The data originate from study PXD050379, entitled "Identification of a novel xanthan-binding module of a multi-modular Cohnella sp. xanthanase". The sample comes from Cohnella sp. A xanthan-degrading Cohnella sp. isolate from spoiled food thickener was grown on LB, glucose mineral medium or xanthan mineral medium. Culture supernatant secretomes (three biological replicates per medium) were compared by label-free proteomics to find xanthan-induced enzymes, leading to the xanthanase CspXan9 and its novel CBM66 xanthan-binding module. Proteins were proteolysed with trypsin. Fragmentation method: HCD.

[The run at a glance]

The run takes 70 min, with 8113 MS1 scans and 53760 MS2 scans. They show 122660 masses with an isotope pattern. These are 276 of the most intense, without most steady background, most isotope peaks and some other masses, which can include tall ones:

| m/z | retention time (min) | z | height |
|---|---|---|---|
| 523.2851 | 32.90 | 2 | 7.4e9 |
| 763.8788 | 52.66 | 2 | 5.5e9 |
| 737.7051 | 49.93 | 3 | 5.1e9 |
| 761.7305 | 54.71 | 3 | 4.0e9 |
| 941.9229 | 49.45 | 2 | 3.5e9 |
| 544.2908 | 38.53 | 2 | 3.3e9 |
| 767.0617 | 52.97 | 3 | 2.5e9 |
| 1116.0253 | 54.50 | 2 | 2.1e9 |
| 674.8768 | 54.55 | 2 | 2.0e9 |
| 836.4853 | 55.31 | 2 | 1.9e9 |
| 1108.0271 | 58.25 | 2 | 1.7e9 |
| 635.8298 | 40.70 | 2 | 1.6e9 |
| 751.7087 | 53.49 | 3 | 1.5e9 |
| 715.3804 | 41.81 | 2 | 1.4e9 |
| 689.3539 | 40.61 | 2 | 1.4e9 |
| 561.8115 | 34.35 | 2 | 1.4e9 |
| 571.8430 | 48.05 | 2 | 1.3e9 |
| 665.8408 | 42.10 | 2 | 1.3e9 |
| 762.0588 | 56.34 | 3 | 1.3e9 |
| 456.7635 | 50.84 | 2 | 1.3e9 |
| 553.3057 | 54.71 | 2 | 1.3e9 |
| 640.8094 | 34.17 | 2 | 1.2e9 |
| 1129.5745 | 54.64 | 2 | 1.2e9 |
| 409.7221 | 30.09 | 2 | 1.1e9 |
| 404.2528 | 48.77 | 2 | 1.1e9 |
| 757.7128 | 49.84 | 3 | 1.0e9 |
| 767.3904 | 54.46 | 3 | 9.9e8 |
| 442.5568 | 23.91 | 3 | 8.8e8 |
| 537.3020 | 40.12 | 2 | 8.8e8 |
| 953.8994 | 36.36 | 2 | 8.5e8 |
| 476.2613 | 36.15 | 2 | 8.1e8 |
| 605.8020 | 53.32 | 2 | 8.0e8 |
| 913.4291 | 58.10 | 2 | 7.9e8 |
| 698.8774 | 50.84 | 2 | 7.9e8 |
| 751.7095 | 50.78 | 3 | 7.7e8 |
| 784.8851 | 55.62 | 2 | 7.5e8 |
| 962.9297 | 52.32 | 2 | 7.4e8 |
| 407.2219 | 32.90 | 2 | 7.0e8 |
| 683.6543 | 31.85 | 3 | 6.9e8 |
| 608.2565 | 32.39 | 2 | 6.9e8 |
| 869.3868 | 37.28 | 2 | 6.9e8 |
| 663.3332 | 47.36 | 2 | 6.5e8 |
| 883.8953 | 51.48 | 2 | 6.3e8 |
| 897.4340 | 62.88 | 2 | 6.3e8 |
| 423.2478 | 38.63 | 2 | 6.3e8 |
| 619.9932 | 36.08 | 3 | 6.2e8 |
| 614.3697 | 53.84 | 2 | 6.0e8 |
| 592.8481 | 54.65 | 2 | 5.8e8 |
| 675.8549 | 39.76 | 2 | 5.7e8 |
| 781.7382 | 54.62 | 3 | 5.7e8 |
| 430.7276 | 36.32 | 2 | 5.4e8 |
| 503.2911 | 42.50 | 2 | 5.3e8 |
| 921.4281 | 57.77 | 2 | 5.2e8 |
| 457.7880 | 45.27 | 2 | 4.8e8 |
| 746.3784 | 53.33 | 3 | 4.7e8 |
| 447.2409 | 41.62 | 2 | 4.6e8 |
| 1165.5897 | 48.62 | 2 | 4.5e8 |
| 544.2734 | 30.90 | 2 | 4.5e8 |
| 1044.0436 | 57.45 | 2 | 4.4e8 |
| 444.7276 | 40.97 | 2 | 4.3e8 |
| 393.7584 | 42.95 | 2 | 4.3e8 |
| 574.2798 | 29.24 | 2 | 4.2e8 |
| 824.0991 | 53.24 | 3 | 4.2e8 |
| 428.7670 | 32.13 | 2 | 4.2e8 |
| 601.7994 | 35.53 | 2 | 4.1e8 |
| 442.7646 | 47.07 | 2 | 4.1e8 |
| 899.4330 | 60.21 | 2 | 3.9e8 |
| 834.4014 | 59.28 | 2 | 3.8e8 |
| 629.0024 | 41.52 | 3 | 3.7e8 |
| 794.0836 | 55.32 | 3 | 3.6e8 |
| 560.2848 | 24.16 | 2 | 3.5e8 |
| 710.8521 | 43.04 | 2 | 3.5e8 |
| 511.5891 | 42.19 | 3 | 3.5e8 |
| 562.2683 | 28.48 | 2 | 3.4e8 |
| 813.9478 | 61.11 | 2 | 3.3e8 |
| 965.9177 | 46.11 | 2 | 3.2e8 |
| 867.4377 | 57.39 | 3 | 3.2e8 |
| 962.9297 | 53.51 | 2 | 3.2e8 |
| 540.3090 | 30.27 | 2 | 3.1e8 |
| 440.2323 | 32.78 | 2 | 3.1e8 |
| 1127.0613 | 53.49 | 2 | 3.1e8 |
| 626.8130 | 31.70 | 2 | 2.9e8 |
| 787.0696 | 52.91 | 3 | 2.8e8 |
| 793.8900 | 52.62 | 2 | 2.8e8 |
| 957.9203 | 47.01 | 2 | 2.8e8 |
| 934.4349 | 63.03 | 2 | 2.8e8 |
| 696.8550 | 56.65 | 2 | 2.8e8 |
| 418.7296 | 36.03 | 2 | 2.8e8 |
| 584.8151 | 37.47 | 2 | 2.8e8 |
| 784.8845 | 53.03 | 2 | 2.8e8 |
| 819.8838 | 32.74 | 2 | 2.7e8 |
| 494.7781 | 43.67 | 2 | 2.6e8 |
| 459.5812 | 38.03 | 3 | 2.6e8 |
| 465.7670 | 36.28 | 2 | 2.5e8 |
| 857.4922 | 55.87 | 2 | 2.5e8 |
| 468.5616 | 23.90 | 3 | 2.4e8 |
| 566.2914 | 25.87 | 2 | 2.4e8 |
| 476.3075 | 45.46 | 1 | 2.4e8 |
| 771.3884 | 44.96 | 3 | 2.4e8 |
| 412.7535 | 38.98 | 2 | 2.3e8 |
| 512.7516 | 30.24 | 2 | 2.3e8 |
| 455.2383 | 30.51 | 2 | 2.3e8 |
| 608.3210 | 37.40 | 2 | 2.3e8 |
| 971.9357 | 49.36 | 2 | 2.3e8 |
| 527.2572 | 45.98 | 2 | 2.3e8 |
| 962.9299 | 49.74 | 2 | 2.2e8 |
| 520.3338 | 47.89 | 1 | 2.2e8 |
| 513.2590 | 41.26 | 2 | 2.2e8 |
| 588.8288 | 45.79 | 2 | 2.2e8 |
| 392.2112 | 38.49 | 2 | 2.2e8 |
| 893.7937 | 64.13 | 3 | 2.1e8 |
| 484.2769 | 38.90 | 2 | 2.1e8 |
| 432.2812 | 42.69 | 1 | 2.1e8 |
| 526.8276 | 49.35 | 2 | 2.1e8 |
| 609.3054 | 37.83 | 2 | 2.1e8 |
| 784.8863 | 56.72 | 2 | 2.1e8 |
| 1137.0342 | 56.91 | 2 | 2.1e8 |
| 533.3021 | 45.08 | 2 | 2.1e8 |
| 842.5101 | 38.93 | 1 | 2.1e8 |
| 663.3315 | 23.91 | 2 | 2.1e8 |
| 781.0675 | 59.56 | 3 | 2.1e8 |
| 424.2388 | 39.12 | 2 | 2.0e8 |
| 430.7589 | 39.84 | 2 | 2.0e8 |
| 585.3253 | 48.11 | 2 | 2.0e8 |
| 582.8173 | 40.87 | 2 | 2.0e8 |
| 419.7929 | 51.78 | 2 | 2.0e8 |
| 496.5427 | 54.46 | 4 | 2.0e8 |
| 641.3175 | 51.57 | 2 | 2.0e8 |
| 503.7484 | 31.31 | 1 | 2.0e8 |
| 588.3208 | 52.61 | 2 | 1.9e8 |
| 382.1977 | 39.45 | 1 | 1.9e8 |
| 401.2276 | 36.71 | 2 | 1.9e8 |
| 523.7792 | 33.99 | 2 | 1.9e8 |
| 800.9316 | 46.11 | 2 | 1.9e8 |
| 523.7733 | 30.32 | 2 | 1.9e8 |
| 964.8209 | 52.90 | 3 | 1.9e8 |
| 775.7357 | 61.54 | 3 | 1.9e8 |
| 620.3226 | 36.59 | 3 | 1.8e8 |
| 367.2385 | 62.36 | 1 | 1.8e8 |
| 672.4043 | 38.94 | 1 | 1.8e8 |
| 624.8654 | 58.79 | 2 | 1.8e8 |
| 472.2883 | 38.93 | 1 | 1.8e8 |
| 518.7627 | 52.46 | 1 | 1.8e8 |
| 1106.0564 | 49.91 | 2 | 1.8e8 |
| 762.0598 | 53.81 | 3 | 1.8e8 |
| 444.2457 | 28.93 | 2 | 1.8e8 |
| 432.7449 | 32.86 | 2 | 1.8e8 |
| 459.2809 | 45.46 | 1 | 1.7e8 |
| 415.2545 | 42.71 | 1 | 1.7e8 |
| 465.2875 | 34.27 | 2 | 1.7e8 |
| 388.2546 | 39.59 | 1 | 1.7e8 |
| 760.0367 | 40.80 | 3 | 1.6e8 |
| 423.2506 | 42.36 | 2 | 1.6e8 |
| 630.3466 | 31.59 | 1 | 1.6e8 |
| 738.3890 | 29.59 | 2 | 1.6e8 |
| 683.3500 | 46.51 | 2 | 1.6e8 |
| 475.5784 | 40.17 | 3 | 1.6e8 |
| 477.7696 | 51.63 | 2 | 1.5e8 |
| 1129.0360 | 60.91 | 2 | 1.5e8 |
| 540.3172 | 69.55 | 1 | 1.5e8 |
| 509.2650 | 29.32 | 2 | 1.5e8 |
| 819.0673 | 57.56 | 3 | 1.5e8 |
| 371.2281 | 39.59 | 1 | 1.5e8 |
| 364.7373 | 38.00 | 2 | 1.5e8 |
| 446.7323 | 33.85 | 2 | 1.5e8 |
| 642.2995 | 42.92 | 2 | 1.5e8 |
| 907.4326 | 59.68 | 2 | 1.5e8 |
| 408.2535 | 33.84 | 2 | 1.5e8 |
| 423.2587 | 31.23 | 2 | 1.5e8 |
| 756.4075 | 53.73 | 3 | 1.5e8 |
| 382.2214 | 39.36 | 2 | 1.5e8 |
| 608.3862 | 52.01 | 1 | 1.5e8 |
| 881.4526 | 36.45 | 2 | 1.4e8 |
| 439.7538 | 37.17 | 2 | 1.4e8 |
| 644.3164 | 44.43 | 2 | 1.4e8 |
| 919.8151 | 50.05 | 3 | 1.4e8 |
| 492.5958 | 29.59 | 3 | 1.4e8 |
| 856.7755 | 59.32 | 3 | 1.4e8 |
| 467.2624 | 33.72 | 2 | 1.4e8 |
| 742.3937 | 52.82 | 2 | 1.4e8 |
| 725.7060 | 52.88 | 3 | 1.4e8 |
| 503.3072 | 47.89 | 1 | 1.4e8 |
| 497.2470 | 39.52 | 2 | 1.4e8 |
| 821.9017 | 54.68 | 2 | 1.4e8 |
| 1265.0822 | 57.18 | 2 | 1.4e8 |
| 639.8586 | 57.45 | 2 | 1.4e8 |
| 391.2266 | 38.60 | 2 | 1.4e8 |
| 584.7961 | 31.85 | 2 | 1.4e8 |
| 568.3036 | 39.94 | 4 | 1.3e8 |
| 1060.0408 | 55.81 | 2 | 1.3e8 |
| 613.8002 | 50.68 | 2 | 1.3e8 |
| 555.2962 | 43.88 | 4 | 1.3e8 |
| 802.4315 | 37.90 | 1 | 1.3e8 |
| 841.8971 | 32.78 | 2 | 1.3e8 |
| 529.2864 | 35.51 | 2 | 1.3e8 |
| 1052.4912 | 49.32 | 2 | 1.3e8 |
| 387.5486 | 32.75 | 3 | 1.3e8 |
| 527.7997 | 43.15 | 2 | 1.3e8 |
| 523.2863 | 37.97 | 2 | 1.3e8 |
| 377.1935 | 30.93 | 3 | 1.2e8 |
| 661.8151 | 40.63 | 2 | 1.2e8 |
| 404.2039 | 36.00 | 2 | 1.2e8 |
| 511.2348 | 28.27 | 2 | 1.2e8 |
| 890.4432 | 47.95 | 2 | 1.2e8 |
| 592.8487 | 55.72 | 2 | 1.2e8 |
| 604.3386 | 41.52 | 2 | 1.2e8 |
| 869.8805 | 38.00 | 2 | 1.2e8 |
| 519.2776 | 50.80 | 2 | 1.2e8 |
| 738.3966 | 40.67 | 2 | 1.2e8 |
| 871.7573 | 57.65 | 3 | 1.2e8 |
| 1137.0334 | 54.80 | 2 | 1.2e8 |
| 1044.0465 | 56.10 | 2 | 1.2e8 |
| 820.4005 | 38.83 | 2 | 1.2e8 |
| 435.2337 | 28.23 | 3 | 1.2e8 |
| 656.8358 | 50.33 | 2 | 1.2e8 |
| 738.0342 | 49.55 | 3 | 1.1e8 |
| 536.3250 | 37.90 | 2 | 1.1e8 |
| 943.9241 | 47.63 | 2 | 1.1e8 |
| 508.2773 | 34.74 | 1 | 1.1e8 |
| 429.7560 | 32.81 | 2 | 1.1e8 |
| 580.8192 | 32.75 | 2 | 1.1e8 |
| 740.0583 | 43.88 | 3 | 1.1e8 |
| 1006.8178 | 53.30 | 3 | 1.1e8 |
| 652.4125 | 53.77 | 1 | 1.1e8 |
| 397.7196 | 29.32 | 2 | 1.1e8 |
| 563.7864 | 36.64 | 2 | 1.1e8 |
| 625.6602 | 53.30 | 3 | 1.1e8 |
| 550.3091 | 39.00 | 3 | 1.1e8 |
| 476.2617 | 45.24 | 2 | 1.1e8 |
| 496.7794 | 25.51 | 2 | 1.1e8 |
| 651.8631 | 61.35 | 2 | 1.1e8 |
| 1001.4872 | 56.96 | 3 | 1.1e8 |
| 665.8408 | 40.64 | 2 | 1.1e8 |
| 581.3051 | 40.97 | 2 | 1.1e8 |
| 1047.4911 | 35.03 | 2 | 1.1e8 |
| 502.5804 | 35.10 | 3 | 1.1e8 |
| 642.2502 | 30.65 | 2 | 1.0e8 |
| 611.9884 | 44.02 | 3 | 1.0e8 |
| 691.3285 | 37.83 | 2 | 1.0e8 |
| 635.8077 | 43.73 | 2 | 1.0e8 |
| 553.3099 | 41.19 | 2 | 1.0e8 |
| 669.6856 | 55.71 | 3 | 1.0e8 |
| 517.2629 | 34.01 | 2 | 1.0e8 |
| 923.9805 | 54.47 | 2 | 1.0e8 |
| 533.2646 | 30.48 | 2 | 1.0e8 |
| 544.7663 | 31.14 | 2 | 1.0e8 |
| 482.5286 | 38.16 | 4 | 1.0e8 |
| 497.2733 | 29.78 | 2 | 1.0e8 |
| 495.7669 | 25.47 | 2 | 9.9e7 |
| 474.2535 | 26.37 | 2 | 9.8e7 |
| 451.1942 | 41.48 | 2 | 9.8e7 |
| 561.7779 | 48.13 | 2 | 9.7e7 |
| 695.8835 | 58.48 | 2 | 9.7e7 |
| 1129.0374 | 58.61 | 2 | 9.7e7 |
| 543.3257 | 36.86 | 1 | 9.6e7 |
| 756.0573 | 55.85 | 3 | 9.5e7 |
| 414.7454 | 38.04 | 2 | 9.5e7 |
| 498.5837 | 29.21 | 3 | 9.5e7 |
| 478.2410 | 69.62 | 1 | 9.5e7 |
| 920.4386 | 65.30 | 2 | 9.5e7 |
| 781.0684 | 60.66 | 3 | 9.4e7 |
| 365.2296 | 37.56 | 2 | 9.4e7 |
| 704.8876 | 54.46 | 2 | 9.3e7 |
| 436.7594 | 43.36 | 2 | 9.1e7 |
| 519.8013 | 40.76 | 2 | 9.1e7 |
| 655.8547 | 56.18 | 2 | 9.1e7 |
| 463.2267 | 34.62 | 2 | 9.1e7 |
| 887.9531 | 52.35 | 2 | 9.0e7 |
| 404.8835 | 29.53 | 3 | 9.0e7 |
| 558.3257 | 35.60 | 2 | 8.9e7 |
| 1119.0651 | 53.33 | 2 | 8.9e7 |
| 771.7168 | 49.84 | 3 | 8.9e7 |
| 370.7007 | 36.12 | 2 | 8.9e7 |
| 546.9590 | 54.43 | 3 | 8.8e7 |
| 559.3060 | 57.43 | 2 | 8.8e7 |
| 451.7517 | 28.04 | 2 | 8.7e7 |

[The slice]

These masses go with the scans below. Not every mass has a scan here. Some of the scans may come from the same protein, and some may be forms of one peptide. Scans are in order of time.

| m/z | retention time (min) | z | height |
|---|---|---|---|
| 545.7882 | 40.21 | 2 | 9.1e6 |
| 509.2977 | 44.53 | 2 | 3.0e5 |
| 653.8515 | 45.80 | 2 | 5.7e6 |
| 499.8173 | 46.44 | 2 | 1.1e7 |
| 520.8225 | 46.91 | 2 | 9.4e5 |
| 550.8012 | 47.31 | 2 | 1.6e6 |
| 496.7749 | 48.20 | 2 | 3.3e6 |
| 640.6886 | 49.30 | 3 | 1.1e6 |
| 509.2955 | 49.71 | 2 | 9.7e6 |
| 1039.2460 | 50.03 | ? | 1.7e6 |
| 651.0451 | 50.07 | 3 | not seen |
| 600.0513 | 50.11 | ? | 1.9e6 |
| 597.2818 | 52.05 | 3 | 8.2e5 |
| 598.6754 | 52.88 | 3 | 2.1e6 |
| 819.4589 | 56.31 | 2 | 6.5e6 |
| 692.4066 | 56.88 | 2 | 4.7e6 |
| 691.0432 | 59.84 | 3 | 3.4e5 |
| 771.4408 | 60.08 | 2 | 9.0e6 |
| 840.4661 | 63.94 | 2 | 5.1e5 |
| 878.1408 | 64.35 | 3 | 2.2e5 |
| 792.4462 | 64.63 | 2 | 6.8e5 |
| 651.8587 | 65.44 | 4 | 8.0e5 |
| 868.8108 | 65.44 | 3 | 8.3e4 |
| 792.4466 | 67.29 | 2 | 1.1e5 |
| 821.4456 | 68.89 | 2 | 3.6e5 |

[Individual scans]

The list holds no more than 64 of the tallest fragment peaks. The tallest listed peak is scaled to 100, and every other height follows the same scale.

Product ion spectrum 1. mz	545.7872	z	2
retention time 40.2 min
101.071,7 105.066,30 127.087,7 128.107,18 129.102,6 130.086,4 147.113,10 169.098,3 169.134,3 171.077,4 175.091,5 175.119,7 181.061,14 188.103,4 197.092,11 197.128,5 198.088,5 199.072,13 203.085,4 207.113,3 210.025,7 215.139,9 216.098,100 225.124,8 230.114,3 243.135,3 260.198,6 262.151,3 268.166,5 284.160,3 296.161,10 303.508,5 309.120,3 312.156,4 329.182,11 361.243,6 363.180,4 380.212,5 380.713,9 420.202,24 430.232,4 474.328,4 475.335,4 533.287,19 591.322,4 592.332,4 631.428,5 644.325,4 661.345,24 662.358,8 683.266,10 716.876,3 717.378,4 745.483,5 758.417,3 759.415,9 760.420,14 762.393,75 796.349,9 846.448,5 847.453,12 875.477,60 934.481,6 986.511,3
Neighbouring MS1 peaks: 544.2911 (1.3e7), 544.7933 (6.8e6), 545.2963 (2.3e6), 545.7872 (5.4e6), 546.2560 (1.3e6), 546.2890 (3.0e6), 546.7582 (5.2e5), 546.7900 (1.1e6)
Peak identities:
  175.119 y1
  363.180 y3
  420.202 y4
  533.287 y5
  661.345 y6
  762.393 y7
  875.477 y8
  216.098 b2
  329.182 b3
  430.232 b4
  644.325 y6-NH3
  986.511 y9-NH3
  198.088 b2-H2O
  199.072 b2-NH3
  312.156 b3-NH3
  188.103 a2
  197.128 int IT-H2O
  215.139 int IT
  230.114 int TQ
  101.071 immonium Q
Match: SQITQLGGMR - 0.99

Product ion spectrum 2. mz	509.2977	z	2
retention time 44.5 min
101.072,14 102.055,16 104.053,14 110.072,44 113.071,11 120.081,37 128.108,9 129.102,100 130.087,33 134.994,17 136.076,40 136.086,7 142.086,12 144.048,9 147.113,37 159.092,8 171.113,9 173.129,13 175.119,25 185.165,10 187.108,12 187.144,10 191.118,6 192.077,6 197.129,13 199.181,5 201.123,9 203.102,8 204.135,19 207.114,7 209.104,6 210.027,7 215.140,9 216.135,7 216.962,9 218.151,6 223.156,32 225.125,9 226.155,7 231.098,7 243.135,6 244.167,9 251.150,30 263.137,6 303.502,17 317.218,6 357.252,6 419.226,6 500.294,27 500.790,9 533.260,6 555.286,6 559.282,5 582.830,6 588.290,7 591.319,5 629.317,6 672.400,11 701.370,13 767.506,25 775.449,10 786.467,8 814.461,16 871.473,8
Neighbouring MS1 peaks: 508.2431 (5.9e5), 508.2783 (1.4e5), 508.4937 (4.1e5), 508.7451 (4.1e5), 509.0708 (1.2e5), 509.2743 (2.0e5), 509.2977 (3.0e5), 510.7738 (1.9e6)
Peak identities:
  147.113 y1
  204.135 y2
  317.218 y3
  672.400 y6
  588.290 b4
  701.370 b5
  814.461 b6
  871.473 b7
  129.102 y1-H2O
  130.087 y1-NH3
  187.108 y2-NH3
  786.467 a6
  500.294 prec-H2O++
  500.790 prec-NH3++
  101.072 immonium Q
  120.081 immonium F
Match: (+42.01)-FRQNLLGK - 0.70 or other - 0.30

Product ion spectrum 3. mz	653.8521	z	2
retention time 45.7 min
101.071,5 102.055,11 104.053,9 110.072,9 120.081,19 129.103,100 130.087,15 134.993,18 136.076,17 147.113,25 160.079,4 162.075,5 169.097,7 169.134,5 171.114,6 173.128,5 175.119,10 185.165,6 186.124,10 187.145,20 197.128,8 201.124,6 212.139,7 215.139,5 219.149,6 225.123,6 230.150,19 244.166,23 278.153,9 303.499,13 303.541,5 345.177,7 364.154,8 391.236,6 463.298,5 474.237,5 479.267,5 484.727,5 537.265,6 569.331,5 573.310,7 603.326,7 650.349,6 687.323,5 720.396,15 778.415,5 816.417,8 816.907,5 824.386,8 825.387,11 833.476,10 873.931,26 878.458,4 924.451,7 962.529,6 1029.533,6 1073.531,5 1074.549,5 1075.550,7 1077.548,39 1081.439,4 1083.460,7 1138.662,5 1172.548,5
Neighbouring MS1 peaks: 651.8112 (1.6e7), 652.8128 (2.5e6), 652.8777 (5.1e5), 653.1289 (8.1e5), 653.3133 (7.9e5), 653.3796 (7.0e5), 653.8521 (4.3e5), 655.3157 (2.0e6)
Peak identities:
  147.113 y1
  278.153 y2
  391.236 y3
  720.396 y6
  833.476 y7
  962.529 y8
  1077.548 y9
  603.326 y10++
  230.150 b2
  345.177 b3
  129.103 y1-H2O
  130.087 y1-NH3
  212.139 b2-H2O
  102.055 immonium E
  104.053 immonium M
Match: TKDEITEVLMK - 0.60 or TKDEITDILMK - 0.35
More than one sequence is compatible with the scan.

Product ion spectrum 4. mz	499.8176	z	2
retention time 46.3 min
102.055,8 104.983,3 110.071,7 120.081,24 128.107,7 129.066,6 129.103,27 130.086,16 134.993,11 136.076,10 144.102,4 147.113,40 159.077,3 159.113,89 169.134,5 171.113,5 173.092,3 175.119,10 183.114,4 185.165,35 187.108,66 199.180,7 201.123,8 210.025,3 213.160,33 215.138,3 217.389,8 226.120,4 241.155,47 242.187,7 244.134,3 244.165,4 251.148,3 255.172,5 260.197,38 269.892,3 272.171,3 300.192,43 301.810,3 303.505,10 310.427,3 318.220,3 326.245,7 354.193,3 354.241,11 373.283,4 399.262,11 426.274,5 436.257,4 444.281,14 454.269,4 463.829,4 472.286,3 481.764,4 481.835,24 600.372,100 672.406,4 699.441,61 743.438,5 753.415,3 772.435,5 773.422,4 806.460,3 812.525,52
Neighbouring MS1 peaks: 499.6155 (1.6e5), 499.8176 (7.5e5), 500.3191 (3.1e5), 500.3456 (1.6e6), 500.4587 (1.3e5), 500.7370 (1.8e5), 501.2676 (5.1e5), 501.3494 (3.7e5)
Peak identities:
  147.113 y1
  260.197 y2
  444.281 y4
  600.372 y6
  699.441 y7
  812.525 y8
  187.108 b2
  300.192 b3
  399.262 b4
  129.103 y1-H2O
  130.086 y1-NH3
  242.187 y2-H2O
  426.274 y4-H2O
  159.113 a2
  183.114 int SL-H2O
  185.165 int VI-CO
  201.123 int SL
  213.160 int VI
Match: SVIVVGPSLK - 0.99

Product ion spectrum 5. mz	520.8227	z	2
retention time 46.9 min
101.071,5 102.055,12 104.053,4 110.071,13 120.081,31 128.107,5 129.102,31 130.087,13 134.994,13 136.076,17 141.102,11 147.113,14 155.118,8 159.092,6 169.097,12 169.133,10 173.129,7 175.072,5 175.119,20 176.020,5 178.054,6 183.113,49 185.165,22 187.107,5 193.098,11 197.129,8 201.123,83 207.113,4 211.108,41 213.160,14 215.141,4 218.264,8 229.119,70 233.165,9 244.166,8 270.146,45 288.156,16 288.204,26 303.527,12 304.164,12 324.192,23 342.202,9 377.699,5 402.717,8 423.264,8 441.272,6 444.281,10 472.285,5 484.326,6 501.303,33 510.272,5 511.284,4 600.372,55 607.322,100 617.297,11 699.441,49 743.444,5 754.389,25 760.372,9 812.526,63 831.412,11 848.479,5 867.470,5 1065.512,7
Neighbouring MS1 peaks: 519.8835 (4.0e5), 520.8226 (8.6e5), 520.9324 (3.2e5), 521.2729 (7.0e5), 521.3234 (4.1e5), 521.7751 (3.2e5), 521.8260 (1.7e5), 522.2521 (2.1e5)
Against scan 4, this peptide measures about 42.01 Da heavier. Recurring here: that scan's y1, y4, y6, y7 and y8. Shifted by that mass: that scan's b2 to 229.119, b3 to 342.202, b4 to 441.272.
Peak identities:
  147.113 y1
  444.281 y4
  501.303 y5
  600.372 y6
  699.441 y7
  812.526 y8
  229.119 b2
  342.202 b3
  441.272 b4
  129.102 y1-H2O
  130.087 y1-NH3
  211.108 b2-H2O
  324.192 b3-H2O
  423.264 b4-H2O
  102.055 a1
  201.123 a2
  185.165 int VI-CO
  213.160 int VI
Match: (+42.01)-SVIVVGPSLK - 0.70 or other - 0.30

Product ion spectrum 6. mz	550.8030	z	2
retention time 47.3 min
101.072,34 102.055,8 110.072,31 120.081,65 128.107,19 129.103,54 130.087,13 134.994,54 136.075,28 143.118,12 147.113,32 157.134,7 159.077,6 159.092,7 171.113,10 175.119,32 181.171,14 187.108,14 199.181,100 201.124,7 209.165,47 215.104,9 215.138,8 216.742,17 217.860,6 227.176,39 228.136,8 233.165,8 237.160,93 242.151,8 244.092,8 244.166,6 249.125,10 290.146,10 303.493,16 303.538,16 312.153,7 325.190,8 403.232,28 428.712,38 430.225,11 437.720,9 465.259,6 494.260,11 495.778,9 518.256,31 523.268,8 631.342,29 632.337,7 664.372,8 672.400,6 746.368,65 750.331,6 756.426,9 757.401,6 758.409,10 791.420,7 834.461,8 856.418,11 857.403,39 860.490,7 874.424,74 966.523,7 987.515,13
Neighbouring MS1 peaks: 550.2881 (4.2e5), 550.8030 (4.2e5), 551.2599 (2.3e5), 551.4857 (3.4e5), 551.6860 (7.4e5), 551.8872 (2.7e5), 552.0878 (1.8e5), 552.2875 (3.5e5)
Peak identities:
  175.119 y1
  290.146 y2
  403.232 y3
  518.256 y4
  631.342 y5
  746.368 y6
  874.424 y7
  437.720 y7++
  987.515 y8
  494.260 y8++
  227.176 b2
  856.418 y7-H2O
  857.403 y7-NH3
  428.712 y7-H2O++
  209.165 b2-H2O
  199.181 a2
  242.151 int LQ
  244.092 int QD
  101.072 immonium Q
Match: LLQDIDLDR - 0.99

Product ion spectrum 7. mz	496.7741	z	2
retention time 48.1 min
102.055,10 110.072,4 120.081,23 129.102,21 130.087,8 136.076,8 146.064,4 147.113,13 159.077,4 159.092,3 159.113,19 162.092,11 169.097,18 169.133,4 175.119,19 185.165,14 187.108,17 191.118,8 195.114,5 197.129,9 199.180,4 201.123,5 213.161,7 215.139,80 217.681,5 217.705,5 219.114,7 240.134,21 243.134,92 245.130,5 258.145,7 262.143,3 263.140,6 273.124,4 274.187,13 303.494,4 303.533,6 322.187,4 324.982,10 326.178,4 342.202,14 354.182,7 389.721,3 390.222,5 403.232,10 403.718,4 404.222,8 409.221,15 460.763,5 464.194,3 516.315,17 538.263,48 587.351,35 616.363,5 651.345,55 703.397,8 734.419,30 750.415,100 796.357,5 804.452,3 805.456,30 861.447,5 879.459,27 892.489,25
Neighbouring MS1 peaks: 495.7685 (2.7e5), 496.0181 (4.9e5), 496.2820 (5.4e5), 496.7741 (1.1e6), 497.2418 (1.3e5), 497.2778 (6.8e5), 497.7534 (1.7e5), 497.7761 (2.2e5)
Peak identities:
  175.119 y1
  322.187 y2
  409.221 y3
  538.263 y4
  651.345 y5
  326.178 y5++
  750.415 y6
  879.459 y7
  243.134 b2
  342.202 b3
  861.447 y7-H2O
  215.139 a2
  185.165 int VI-CO
  213.161 int VI
  102.055 immonium E
  120.081 immonium F
Match: LEVIESFR - 0.99

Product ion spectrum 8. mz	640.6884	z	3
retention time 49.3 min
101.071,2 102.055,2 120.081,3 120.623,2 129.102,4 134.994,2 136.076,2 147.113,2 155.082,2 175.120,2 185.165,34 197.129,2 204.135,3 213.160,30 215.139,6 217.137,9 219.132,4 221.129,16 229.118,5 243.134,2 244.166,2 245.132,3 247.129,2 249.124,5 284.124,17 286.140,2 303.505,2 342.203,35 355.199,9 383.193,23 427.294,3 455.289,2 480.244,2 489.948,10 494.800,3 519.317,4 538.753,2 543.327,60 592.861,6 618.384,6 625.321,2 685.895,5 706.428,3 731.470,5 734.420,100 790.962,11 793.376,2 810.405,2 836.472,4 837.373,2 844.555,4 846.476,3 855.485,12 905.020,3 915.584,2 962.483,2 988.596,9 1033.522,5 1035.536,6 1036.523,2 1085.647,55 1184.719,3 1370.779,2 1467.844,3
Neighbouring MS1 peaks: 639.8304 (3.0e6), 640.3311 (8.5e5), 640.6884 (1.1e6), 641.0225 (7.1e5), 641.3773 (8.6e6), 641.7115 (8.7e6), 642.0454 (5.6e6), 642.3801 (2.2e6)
Peak identities: none
Match: unassigned

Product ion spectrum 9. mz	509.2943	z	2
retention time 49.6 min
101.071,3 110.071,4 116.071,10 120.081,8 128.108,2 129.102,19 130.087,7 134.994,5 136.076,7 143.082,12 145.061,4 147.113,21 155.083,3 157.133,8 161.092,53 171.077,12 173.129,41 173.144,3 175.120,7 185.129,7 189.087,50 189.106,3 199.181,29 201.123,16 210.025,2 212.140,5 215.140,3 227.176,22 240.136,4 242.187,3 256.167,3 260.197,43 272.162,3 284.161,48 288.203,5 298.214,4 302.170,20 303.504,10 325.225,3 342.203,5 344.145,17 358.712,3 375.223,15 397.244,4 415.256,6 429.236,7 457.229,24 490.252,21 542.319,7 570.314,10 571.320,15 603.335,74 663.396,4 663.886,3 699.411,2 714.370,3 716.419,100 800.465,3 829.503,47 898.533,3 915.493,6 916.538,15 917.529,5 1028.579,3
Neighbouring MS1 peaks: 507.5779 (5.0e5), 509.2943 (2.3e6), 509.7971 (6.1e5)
Peak identities:
  147.113 y1
  260.197 y2
  375.223 y3
  490.252 y4
  603.335 y5
  716.419 y6
  358.712 y6++
  829.503 y7
  916.538 y8
  189.087 b2
  302.170 b3
  415.256 b4
  129.102 y1-H2O
  130.087 y1-NH3
  242.187 y2-H2O
  898.533 y8-H2O
  171.077 b2-H2O
  284.161 b3-H2O
  397.244 b4-H2O
  161.092 a2
  173.129 int SI-CO
  199.181 int II-CO
  201.123 int SI
  227.176 int II
  342.203 int ILD
  344.145 int LDD
  457.229 int ILDD
Match: TSIILDDIK - 0.99

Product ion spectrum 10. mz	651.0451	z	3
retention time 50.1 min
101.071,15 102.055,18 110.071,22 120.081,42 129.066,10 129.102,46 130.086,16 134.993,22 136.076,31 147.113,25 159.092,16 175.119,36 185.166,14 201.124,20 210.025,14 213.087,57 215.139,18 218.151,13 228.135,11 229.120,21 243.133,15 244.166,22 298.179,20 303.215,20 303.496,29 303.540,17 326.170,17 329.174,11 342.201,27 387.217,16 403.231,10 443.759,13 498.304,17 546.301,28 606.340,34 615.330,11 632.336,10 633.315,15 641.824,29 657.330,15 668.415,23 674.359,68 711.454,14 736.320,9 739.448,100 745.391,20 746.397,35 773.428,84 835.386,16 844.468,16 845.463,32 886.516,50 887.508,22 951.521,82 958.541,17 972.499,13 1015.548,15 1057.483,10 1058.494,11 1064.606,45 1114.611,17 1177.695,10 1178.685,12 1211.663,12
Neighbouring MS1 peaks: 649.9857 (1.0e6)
Peak identities:
  175.119 y1
  303.215 y2
  546.301 y4
  674.359 y5
  773.428 y6
  387.217 y6++
  886.516 y7
  443.759 y7++
  1114.611 y9
  1211.663 y10
  606.340 y10++
  498.304 b4
  668.415 b6
  739.448 b7
  951.521 b9
  1064.606 b10
  1177.695 b11
  657.330 y5-NH3
  329.174 y5-NH3++
  711.454 a7
  129.066 int GA
  201.124 int LD-CO
  213.087 int PD
  228.135 int VQ
  229.120 int LD
  326.170 int PDI
  342.201 int LLD
  101.071 immonium Q
  102.055 immonium E
Match: RLLDLGAPDIIVQNEKR picked at isotope +1 - 0.99

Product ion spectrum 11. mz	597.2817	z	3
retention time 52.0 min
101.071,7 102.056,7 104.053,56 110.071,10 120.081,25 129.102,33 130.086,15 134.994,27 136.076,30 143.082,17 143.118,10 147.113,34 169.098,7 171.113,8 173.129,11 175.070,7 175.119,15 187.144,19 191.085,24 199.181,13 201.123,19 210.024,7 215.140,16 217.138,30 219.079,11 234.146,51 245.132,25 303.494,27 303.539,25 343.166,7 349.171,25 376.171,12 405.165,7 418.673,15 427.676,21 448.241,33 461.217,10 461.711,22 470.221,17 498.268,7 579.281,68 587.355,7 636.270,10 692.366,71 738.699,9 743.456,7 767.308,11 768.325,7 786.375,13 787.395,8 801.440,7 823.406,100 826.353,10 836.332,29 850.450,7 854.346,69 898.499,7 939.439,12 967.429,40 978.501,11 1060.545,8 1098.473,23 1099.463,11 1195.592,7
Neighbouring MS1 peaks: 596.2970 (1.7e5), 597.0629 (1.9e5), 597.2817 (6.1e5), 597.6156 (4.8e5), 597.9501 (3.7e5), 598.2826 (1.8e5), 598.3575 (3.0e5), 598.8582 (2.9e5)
Peak identities:
  147.113 y1
  234.146 y2
  349.171 y3
  448.241 y4
  579.281 y5
  692.366 y6
  823.406 y7
  786.375 y13++
  219.079 b2
  767.308 b6
  854.346 b7
  427.676 b7++
  967.429 b8
  1098.473 b9
  129.102 y1-H2O
  130.086 y1-NH3
  836.332 b7-H2O
  418.673 b7-H2O++
  191.085 a2
  826.353 a7
  939.439 a8
  173.129 int SI-CO
  201.123 int SI
  217.138 int IM-CO
  245.132 int IM
  376.171 int MLM
  104.053 immonium M
  136.076 immonium Y
Match: SMDRYNSIMLMVDSK - 0.99

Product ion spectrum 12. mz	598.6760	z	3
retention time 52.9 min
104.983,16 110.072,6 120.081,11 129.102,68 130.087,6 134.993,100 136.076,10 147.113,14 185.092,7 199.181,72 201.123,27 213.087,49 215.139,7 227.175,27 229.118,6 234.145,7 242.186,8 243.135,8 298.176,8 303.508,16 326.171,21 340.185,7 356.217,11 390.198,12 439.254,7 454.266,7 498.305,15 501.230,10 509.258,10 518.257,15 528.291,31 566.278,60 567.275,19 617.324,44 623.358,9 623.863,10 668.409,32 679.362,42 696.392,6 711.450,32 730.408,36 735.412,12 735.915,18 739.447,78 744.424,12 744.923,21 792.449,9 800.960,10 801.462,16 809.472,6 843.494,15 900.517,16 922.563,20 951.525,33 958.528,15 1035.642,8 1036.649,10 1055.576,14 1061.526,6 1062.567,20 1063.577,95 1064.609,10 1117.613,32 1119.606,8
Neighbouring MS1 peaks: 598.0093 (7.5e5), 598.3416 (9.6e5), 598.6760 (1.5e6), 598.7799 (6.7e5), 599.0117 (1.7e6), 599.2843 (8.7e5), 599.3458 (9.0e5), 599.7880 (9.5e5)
Peak identities:
  147.113 y1
  390.198 y3
  518.257 y4
  617.324 y5
  730.408 y6
  843.494 y7
  958.528 y8
  1055.576 y9
  528.291 y9++
  498.305 b4
  668.409 b6
  739.447 b7
  951.525 b9
  1064.609 b10
  129.102 y1-H2O
  130.087 y1-NH3
  501.230 y4-NH3
  711.450 a7
  326.171 int PDI
  439.254 int PDII
Match: RLLDLGAPDIIVQNEK - 0.99

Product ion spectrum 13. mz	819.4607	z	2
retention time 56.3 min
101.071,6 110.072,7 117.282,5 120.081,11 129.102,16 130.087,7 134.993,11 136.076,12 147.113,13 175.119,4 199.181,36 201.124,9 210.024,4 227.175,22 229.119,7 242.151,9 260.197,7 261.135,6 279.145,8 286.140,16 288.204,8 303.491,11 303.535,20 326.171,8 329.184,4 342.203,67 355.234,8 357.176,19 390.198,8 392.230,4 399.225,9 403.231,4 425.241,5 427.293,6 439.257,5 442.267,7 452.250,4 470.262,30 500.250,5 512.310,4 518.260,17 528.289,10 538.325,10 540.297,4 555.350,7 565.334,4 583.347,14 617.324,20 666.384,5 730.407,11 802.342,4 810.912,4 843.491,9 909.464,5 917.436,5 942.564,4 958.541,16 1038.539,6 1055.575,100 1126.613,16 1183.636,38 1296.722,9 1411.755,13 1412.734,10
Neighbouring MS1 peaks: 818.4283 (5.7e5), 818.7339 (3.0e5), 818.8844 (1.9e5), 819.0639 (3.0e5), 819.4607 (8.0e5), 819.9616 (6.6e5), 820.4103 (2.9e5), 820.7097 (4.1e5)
Compared with scan 12, the neutral mass is about 156.10 Da lighter. Recurring here: scan 12's y1, y3, y4, y5, y6, y7, y9 and y9++. Moved by the same mass: scan 12's b4 to 342.203 (b3 here), b6 to 512.310 (b5 here), b7 to 583.347 (b6 here).
Peak identities:
  147.113 y1
  390.198 y3
  518.260 y4
  617.324 y5
  730.407 y6
  843.491 y7
  1055.575 y9
  528.289 y9++
  1126.613 y10
  1183.636 y11
  1296.722 y12
  1411.755 y13
  227.175 b2
  342.203 b3
  512.310 b5
  583.347 b6
  129.102 y1-H2O
  130.087 y1-NH3
  500.250 y4-H2O
  1038.539 y9-NH3
  565.334 b6-H2O
  199.181 a2
  555.350 a6
  201.124 int LD-CO
  229.119 int LD
  242.151 int LGA
  286.140 int DLG
  326.171 int PDI
  357.176 int DLGA
  399.225 int LDLG
  439.257 int PDII
  538.325 int PDIIV
  666.384 int PDIIVQ
  101.071 immonium Q
Match: LLDLGAPDIIVQNEK - 0.99

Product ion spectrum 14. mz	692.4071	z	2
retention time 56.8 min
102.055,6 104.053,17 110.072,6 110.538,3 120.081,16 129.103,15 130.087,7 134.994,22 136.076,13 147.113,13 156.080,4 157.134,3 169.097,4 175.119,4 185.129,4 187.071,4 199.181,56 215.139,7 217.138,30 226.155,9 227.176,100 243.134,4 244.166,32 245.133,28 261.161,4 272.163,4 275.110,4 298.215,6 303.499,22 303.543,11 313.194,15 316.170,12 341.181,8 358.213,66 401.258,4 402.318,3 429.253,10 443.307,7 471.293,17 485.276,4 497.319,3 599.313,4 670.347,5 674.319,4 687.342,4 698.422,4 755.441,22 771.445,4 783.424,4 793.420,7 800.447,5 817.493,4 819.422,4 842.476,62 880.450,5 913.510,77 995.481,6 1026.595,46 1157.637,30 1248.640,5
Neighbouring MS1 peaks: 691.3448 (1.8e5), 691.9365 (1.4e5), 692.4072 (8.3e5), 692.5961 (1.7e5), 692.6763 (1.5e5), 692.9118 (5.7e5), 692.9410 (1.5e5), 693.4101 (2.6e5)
Peak identities:
  147.113 y1
  244.166 y2
  698.422 y6
  755.441 y7
  842.476 y8
  1157.637 y11
  227.176 b2
  358.213 b3
  471.293 b4
  800.447 b8
  913.510 b9
  1026.595 b10
  129.103 y1-H2O
  130.087 y1-NH3
  226.155 y2-H2O
  341.181 y3-NH3
  199.181 a2
  443.307 a4
  157.134 int LA-CO
  185.129 int LA
  217.138 int LM-CO
  245.133 int LM
  272.163 int LAS
  316.170 int MLA
  429.253 int LMLA
  104.053 immonium M
Match: LLMLASGNILNPK - 0.99

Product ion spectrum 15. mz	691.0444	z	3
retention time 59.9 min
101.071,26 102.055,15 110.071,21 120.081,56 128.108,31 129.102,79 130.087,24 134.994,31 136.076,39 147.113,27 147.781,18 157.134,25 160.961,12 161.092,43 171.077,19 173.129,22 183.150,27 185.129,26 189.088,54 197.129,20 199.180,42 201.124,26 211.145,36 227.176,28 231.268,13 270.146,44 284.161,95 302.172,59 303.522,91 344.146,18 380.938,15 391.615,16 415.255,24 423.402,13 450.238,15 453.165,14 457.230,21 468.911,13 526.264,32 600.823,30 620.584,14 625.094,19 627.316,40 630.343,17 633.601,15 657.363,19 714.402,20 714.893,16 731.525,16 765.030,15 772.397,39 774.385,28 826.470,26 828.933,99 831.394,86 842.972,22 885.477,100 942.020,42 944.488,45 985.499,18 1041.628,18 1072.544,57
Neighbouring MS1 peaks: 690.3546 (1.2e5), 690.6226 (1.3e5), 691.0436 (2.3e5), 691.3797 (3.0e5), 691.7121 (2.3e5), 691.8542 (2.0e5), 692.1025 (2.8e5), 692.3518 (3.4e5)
Against scan 9, the neutral mass is about 1053.54 Da heavier. Recurring here: scan 9's b2, b3 and b4. Moved by the same mass, divided by the ion's charge: scan 9's y6++ to 885.477 (y15++ here).
Peak identities:
  526.264 y4
  627.316 y5
  774.385 y6
  831.394 y7
  944.488 y8
  1072.544 y9
  600.823 y10++
  657.363 y11++
  772.397 y13++
  828.933 y14++
  885.477 y15++
  942.020 y16++
  189.088 b2
  302.172 b3
  415.255 b4
  171.077 b2-H2O
  284.161 b3-H2O
  714.402 b13-NH3++
  161.092 a2
  173.129 int SI-CO
  199.180 int II-CO
  201.124 int SI
  227.176 int II
  344.146 int LDD
  457.230 int ILDD
  101.071 immonium Q
  120.081 immonium F
  136.076 immonium Y
Match: TSIILDDIKQLGFTYSTR - 0.99

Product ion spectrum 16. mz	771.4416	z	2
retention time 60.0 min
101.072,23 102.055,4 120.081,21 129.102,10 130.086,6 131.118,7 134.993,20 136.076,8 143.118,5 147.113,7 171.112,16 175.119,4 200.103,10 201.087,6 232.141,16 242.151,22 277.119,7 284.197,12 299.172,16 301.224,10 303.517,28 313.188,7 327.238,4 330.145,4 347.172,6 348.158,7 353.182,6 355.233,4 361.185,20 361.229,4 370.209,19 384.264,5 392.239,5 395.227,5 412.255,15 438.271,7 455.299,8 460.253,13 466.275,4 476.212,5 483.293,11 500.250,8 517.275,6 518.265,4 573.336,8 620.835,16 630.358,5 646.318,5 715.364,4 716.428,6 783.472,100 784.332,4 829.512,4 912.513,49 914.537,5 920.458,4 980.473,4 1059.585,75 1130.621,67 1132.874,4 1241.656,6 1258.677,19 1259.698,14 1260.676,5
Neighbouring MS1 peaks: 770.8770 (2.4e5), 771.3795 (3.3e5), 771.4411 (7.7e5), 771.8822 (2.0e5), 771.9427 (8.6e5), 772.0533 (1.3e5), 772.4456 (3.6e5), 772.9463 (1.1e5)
Peak identities:
  175.119 y1
  232.141 y2
  361.185 y3
  460.253 y4
  573.336 y5
  783.472 y7
  392.239 y7++
  912.513 y8
  1059.585 y9
  1130.621 y10
  1258.677 y11
  171.112 b2
  284.197 b3
  412.255 b4
  483.293 b5
  630.358 b6
  1241.656 y11-NH3
  620.835 y11-H2O++
  395.227 b4-NH3
  143.118 a2
  455.299 a5
  200.103 int QA
  242.151 int IQ
  277.119 int FE
  299.172 int GIQ
  313.188 int IQA
  330.145 int AFE-H2O
  347.172 int QAF
  348.158 int AFE
  370.209 int GIQA
  476.212 int QAFE
  101.072 immonium Q
  102.055 immonium E
  120.081 immonium F
Match: LGIQAFEPILVEGR - 0.99

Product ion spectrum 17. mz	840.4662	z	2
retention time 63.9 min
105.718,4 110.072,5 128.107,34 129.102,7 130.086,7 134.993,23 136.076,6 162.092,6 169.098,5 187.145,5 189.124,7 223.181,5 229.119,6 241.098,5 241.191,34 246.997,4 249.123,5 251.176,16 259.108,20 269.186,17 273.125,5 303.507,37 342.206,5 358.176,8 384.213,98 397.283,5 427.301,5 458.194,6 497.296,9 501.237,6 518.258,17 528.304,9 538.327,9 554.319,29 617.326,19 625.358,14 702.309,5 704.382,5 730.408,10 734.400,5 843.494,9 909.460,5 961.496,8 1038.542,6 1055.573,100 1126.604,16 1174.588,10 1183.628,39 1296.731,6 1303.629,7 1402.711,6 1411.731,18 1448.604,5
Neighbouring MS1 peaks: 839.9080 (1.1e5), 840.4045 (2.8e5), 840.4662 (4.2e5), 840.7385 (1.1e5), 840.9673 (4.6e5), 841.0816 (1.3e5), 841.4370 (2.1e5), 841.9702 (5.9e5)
Compared with scan 13, this peptide measures about 42.01 Da heavier. The peaks in common include that scan's y5, y6, y7, y9, y10, y11, y12 and y13. Shifted by that mass: scan 13's b2 to 269.186, b3 to 384.213, b5 to 554.319, b6 to 625.358.
Peak identities:
  518.258 y4
  617.326 y5
  730.408 y6
  843.494 y7
  1055.573 y9
  1126.604 y10
  1183.628 y11
  1296.731 y12
  1411.731 y13
  269.186 b2
  384.213 b3
  497.296 b4
  554.319 b5
  625.358 b6
  129.102 y1-H2O
  130.086 y1-NH3
  501.237 y4-NH3
  1038.542 y9-NH3
  251.176 b2-H2O
  128.107 a1
  241.191 a2
  169.098 int AP
  229.119 int LD
  538.327 int PDIIV
Match: (+42.01)-LLDLGAPDIIVQNEK - 0.80 or other - 0.20

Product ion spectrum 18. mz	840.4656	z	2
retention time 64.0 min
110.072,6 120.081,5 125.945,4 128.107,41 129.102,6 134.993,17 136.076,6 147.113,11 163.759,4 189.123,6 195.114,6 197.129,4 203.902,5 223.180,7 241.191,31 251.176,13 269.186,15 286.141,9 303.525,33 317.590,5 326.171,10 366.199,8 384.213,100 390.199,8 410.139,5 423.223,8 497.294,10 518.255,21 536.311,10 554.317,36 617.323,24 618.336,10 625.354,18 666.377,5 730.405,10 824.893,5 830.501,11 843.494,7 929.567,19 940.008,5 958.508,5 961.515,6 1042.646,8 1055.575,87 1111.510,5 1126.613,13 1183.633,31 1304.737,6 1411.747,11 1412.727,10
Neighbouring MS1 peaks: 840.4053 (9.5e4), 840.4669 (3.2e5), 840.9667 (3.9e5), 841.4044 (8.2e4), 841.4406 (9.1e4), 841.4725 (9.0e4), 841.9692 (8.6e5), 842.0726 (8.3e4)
Compared with scan 13, this peptide measures about 42.01 Da heavier. Recurring here: scan 13's y4, y5, y6, y7, y9, y10, y11 and y13. Shifted by that mass: scan 13's b2 to 269.186, b3 to 384.213, b5 to 554.317, b6 to 625.354.
Peak identities:
  147.113 y1
  390.199 y3
  518.255 y4
  617.323 y5
  730.405 y6
  843.494 y7
  958.508 y8
  1055.575 y9
  1126.613 y10
  1183.633 y11
  1411.747 y13
  269.186 b2
  384.213 b3
  497.294 b4
  554.317 b5
  625.354 b6
  129.102 y1-H2O
  251.176 b2-H2O
  366.199 b3-H2O
  536.311 b5-H2O
  128.107 a1
  241.191 a2
  286.141 int DLG
  326.171 int PDI
Match: (+42.01)-LLDLGAPDIIVQNEK - 0.80 or other - 0.20

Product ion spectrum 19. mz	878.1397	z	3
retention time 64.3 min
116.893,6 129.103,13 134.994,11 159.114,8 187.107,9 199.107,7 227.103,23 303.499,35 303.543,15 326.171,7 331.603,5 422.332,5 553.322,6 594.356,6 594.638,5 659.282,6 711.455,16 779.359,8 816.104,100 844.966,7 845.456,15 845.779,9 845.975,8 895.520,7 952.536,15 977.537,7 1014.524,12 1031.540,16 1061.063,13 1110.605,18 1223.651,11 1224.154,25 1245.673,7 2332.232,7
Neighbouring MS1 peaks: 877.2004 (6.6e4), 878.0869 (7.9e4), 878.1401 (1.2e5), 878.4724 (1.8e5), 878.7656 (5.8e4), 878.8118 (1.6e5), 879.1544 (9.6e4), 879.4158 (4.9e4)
Peak identities:
  711.455 y6
  977.537 y8
  553.322 y9++
  1061.063 y17++
  1110.605 y18++
  1223.651 y20++
  816.104 y20+++
  187.107 b2
  2332.232 y19-NH3
  159.114 a2
  326.171 int PEV
  1224.154 y20++ isotope
Match: VSPEVW(+31.99)DVLEEVIKEHPVLLNR - 0.35 or other - 0.65

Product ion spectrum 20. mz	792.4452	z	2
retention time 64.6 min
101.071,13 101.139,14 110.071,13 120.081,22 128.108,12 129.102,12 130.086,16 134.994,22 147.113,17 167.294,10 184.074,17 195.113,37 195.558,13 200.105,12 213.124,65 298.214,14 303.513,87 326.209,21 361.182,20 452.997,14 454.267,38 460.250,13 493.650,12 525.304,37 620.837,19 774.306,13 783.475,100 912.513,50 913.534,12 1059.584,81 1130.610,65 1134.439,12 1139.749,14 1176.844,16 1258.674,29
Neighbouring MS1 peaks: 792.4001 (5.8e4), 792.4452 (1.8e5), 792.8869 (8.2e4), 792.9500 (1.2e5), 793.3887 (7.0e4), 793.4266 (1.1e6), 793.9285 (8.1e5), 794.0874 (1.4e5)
Compared with scan 16, this peptide measures about 42.01 Da heavier. The peaks in common include scan 16's y3, y4, y7, y8, y9, y10 and y11. Shifted by that mass: that scan's b2 to 213.124, b3 to 326.209, b4 to 454.267, b5 to 525.304.
Peak identities:
  361.182 y3
  460.250 y4
  783.475 y7
  912.513 y8
  1059.584 y9
  1130.610 y10
  1258.674 y11
  213.124 b2
  326.209 b3
  454.267 b4
  525.304 b5
  620.837 y11-H2O++
  195.113 b2-H2O
  128.108 a1
  298.214 a3
  200.105 int QA
  101.071 immonium Q
  120.081 immonium F
Match: (+42.01)-LGIQAFEPILVEGR - 0.90

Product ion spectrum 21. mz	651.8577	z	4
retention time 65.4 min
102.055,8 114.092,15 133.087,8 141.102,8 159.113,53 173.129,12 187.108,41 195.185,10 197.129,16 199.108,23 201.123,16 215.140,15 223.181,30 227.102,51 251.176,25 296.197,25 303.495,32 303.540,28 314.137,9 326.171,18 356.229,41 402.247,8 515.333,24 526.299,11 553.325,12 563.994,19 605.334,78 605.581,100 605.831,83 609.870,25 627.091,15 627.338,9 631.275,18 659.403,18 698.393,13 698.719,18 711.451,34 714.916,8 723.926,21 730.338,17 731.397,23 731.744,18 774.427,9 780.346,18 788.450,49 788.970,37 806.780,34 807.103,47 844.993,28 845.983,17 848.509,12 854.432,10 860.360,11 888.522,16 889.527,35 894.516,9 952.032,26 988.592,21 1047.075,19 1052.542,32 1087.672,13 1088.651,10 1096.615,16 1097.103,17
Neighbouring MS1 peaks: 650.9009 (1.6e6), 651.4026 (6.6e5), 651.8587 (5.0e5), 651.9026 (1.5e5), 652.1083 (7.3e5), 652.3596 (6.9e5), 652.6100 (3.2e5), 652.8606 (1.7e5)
Peak identities:
  402.247 y3
  515.333 y4
  711.451 y6
  356.229 y6++
  848.509 y7
  553.325 y9++
  609.870 y10++
  659.403 y11++
  723.926 y12++
  788.450 y13++
  844.993 y14++
  894.516 y15++
  952.032 y16++
  1047.075 y17++
  698.393 y17+++
  1096.615 y18++
  731.397 y18+++
  774.427 y19+++
  806.780 y20+++
  605.334 y20++++
  627.091 y21++++
  187.108 b2
  714.916 y12-H2O++
  159.113 a2
  314.137 int SPE
  326.171 int PEV
  631.275 int PEVW(+3.99)D
  730.338 int PEVW(+3.99)DV
  102.055 immonium E
  605.581 y20++++ isotope
  605.831 y20++++ 2nd isotope
  627.338 y21++++ isotope
Match: VSPEVW(+3.99)DVLEEVIKEHPVLLNR - 0.90

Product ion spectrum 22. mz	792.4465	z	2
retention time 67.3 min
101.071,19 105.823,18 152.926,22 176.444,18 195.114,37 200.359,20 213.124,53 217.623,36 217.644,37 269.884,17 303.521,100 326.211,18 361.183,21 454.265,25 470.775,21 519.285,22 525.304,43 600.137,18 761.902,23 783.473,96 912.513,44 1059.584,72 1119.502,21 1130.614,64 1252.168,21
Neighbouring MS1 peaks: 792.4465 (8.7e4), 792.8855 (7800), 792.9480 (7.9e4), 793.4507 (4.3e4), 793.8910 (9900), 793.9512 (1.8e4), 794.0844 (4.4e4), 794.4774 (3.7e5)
Same precursor as scan 20, but 3 min later. The peaks in common include that scan's b3, b4, b5, y3, y7, y8, y9 and y10.
Peak identities:
  361.183 y3
  783.473 y7
  912.513 y8
  1059.584 y9
  1130.614 y10
  213.124 b2
  326.211 b3
  454.265 b4
  525.304 b5
  195.114 b2-H2O
  101.071 immonium Q
Match: (+42.01)-LGIQAFEPILVEGR - 0.85 or other - 0.15

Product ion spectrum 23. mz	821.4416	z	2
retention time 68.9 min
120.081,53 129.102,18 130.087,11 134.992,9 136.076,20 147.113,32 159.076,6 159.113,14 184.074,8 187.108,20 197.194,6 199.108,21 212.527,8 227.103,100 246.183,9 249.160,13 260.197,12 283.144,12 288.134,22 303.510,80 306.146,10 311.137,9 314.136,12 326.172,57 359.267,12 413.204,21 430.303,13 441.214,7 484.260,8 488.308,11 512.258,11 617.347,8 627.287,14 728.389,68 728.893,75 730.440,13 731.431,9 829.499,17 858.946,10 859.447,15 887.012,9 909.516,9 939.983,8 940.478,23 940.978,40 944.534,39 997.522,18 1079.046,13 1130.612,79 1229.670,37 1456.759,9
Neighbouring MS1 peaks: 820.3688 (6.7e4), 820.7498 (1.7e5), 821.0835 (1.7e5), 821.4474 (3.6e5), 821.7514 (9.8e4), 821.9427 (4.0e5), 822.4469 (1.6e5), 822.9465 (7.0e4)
Peak identities:
  147.113 y1
  260.197 y2
  359.267 y3
  488.308 y4
  617.347 y5
  730.440 y6
  829.499 y7
  944.534 y8
  1130.612 y9
  1229.670 y10
  728.389 y12++
  187.108 b2
  413.204 b4
  129.102 y1-H2O
  130.087 y1-NH3
  159.113 a2
  314.136 int SPE
  326.172 int PEV
  728.893 y12++ isotope
Match: VSPEVWDVLEEVIK - 0.99

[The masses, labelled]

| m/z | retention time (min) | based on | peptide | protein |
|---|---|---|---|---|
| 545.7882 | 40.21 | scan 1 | SQITQLGGMR | rpoC |
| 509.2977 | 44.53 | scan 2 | (+42.01)-FRQNLLGK (uncertain) | rpoC, if the peptide is right |
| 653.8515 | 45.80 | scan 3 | TKDEITEVLMK (uncertain) | rpoC, if the peptide is right |
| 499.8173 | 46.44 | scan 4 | SVIVVGPSLK | rpoC |
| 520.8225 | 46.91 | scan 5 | (+42.01)-SVIVVGPSLK (uncertain) | rpoC, if the peptide is right |
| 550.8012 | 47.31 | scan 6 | LLQDIDLDR | rpoC |
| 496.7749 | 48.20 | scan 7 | LEVIESFR | rpoC |
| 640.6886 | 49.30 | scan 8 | unassigned | - |
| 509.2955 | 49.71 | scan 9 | TSIILDDIK | rpoC |
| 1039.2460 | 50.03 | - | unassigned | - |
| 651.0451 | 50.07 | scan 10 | RLLDLGAPDIIVQNEKR picked at isotope +1 | rpoC |
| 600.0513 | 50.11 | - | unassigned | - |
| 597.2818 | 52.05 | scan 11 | SMDRYNSIMLMVDSK | rpoC |
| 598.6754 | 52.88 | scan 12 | RLLDLGAPDIIVQNEK | rpoC |
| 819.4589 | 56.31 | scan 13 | LLDLGAPDIIVQNEK | rpoC |
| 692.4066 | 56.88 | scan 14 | LLMLASGNILNPK | rpoC |
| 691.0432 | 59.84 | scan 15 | TSIILDDIKQLGFTYSTR | rpoC |
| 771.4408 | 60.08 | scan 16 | LGIQAFEPILVEGR | rpoC |
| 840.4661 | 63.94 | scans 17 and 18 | (+42.01)-LLDLGAPDIIVQNEK (uncertain) | rpoC, if the peptide is right |
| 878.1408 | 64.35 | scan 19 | VSPEVW(+31.99)DVLEEVIKEHPVLLNR (only a guess) | rpoC, if the peptide is right |
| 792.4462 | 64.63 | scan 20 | (+42.01)-LGIQAFEPILVEGR | rpoC |
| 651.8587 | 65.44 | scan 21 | VSPEVW(+3.99)DVLEEVIKEHPVLLNR | rpoC |
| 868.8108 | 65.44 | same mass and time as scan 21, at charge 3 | VSPEVW(+3.99)DVLEEVIKEHPVLLNR | rpoC |
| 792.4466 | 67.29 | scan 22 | (+42.01)-LGIQAFEPILVEGR | rpoC |
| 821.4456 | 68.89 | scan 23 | VSPEVWDVLEEVIK | rpoC |

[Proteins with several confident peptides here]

- Scans 1, 4, 6, 7, 9, 10, 11, 12, 13, 14, 15, 16, 20, 21, 22 and 23: 14 peptides of DNA-directed RNA polymerase subunit beta' (rpoC, A0ABT6T964, Cohnella hashimotonis). These scans cover residues 178-186, 210-217, 270-286, 342-351, 393-414, 421-434, 471-483, 637-654, 720-734 and 740-749 of its 1205 residues. Scans 2, 3, 5, 17, 18 and 19 may belong here too.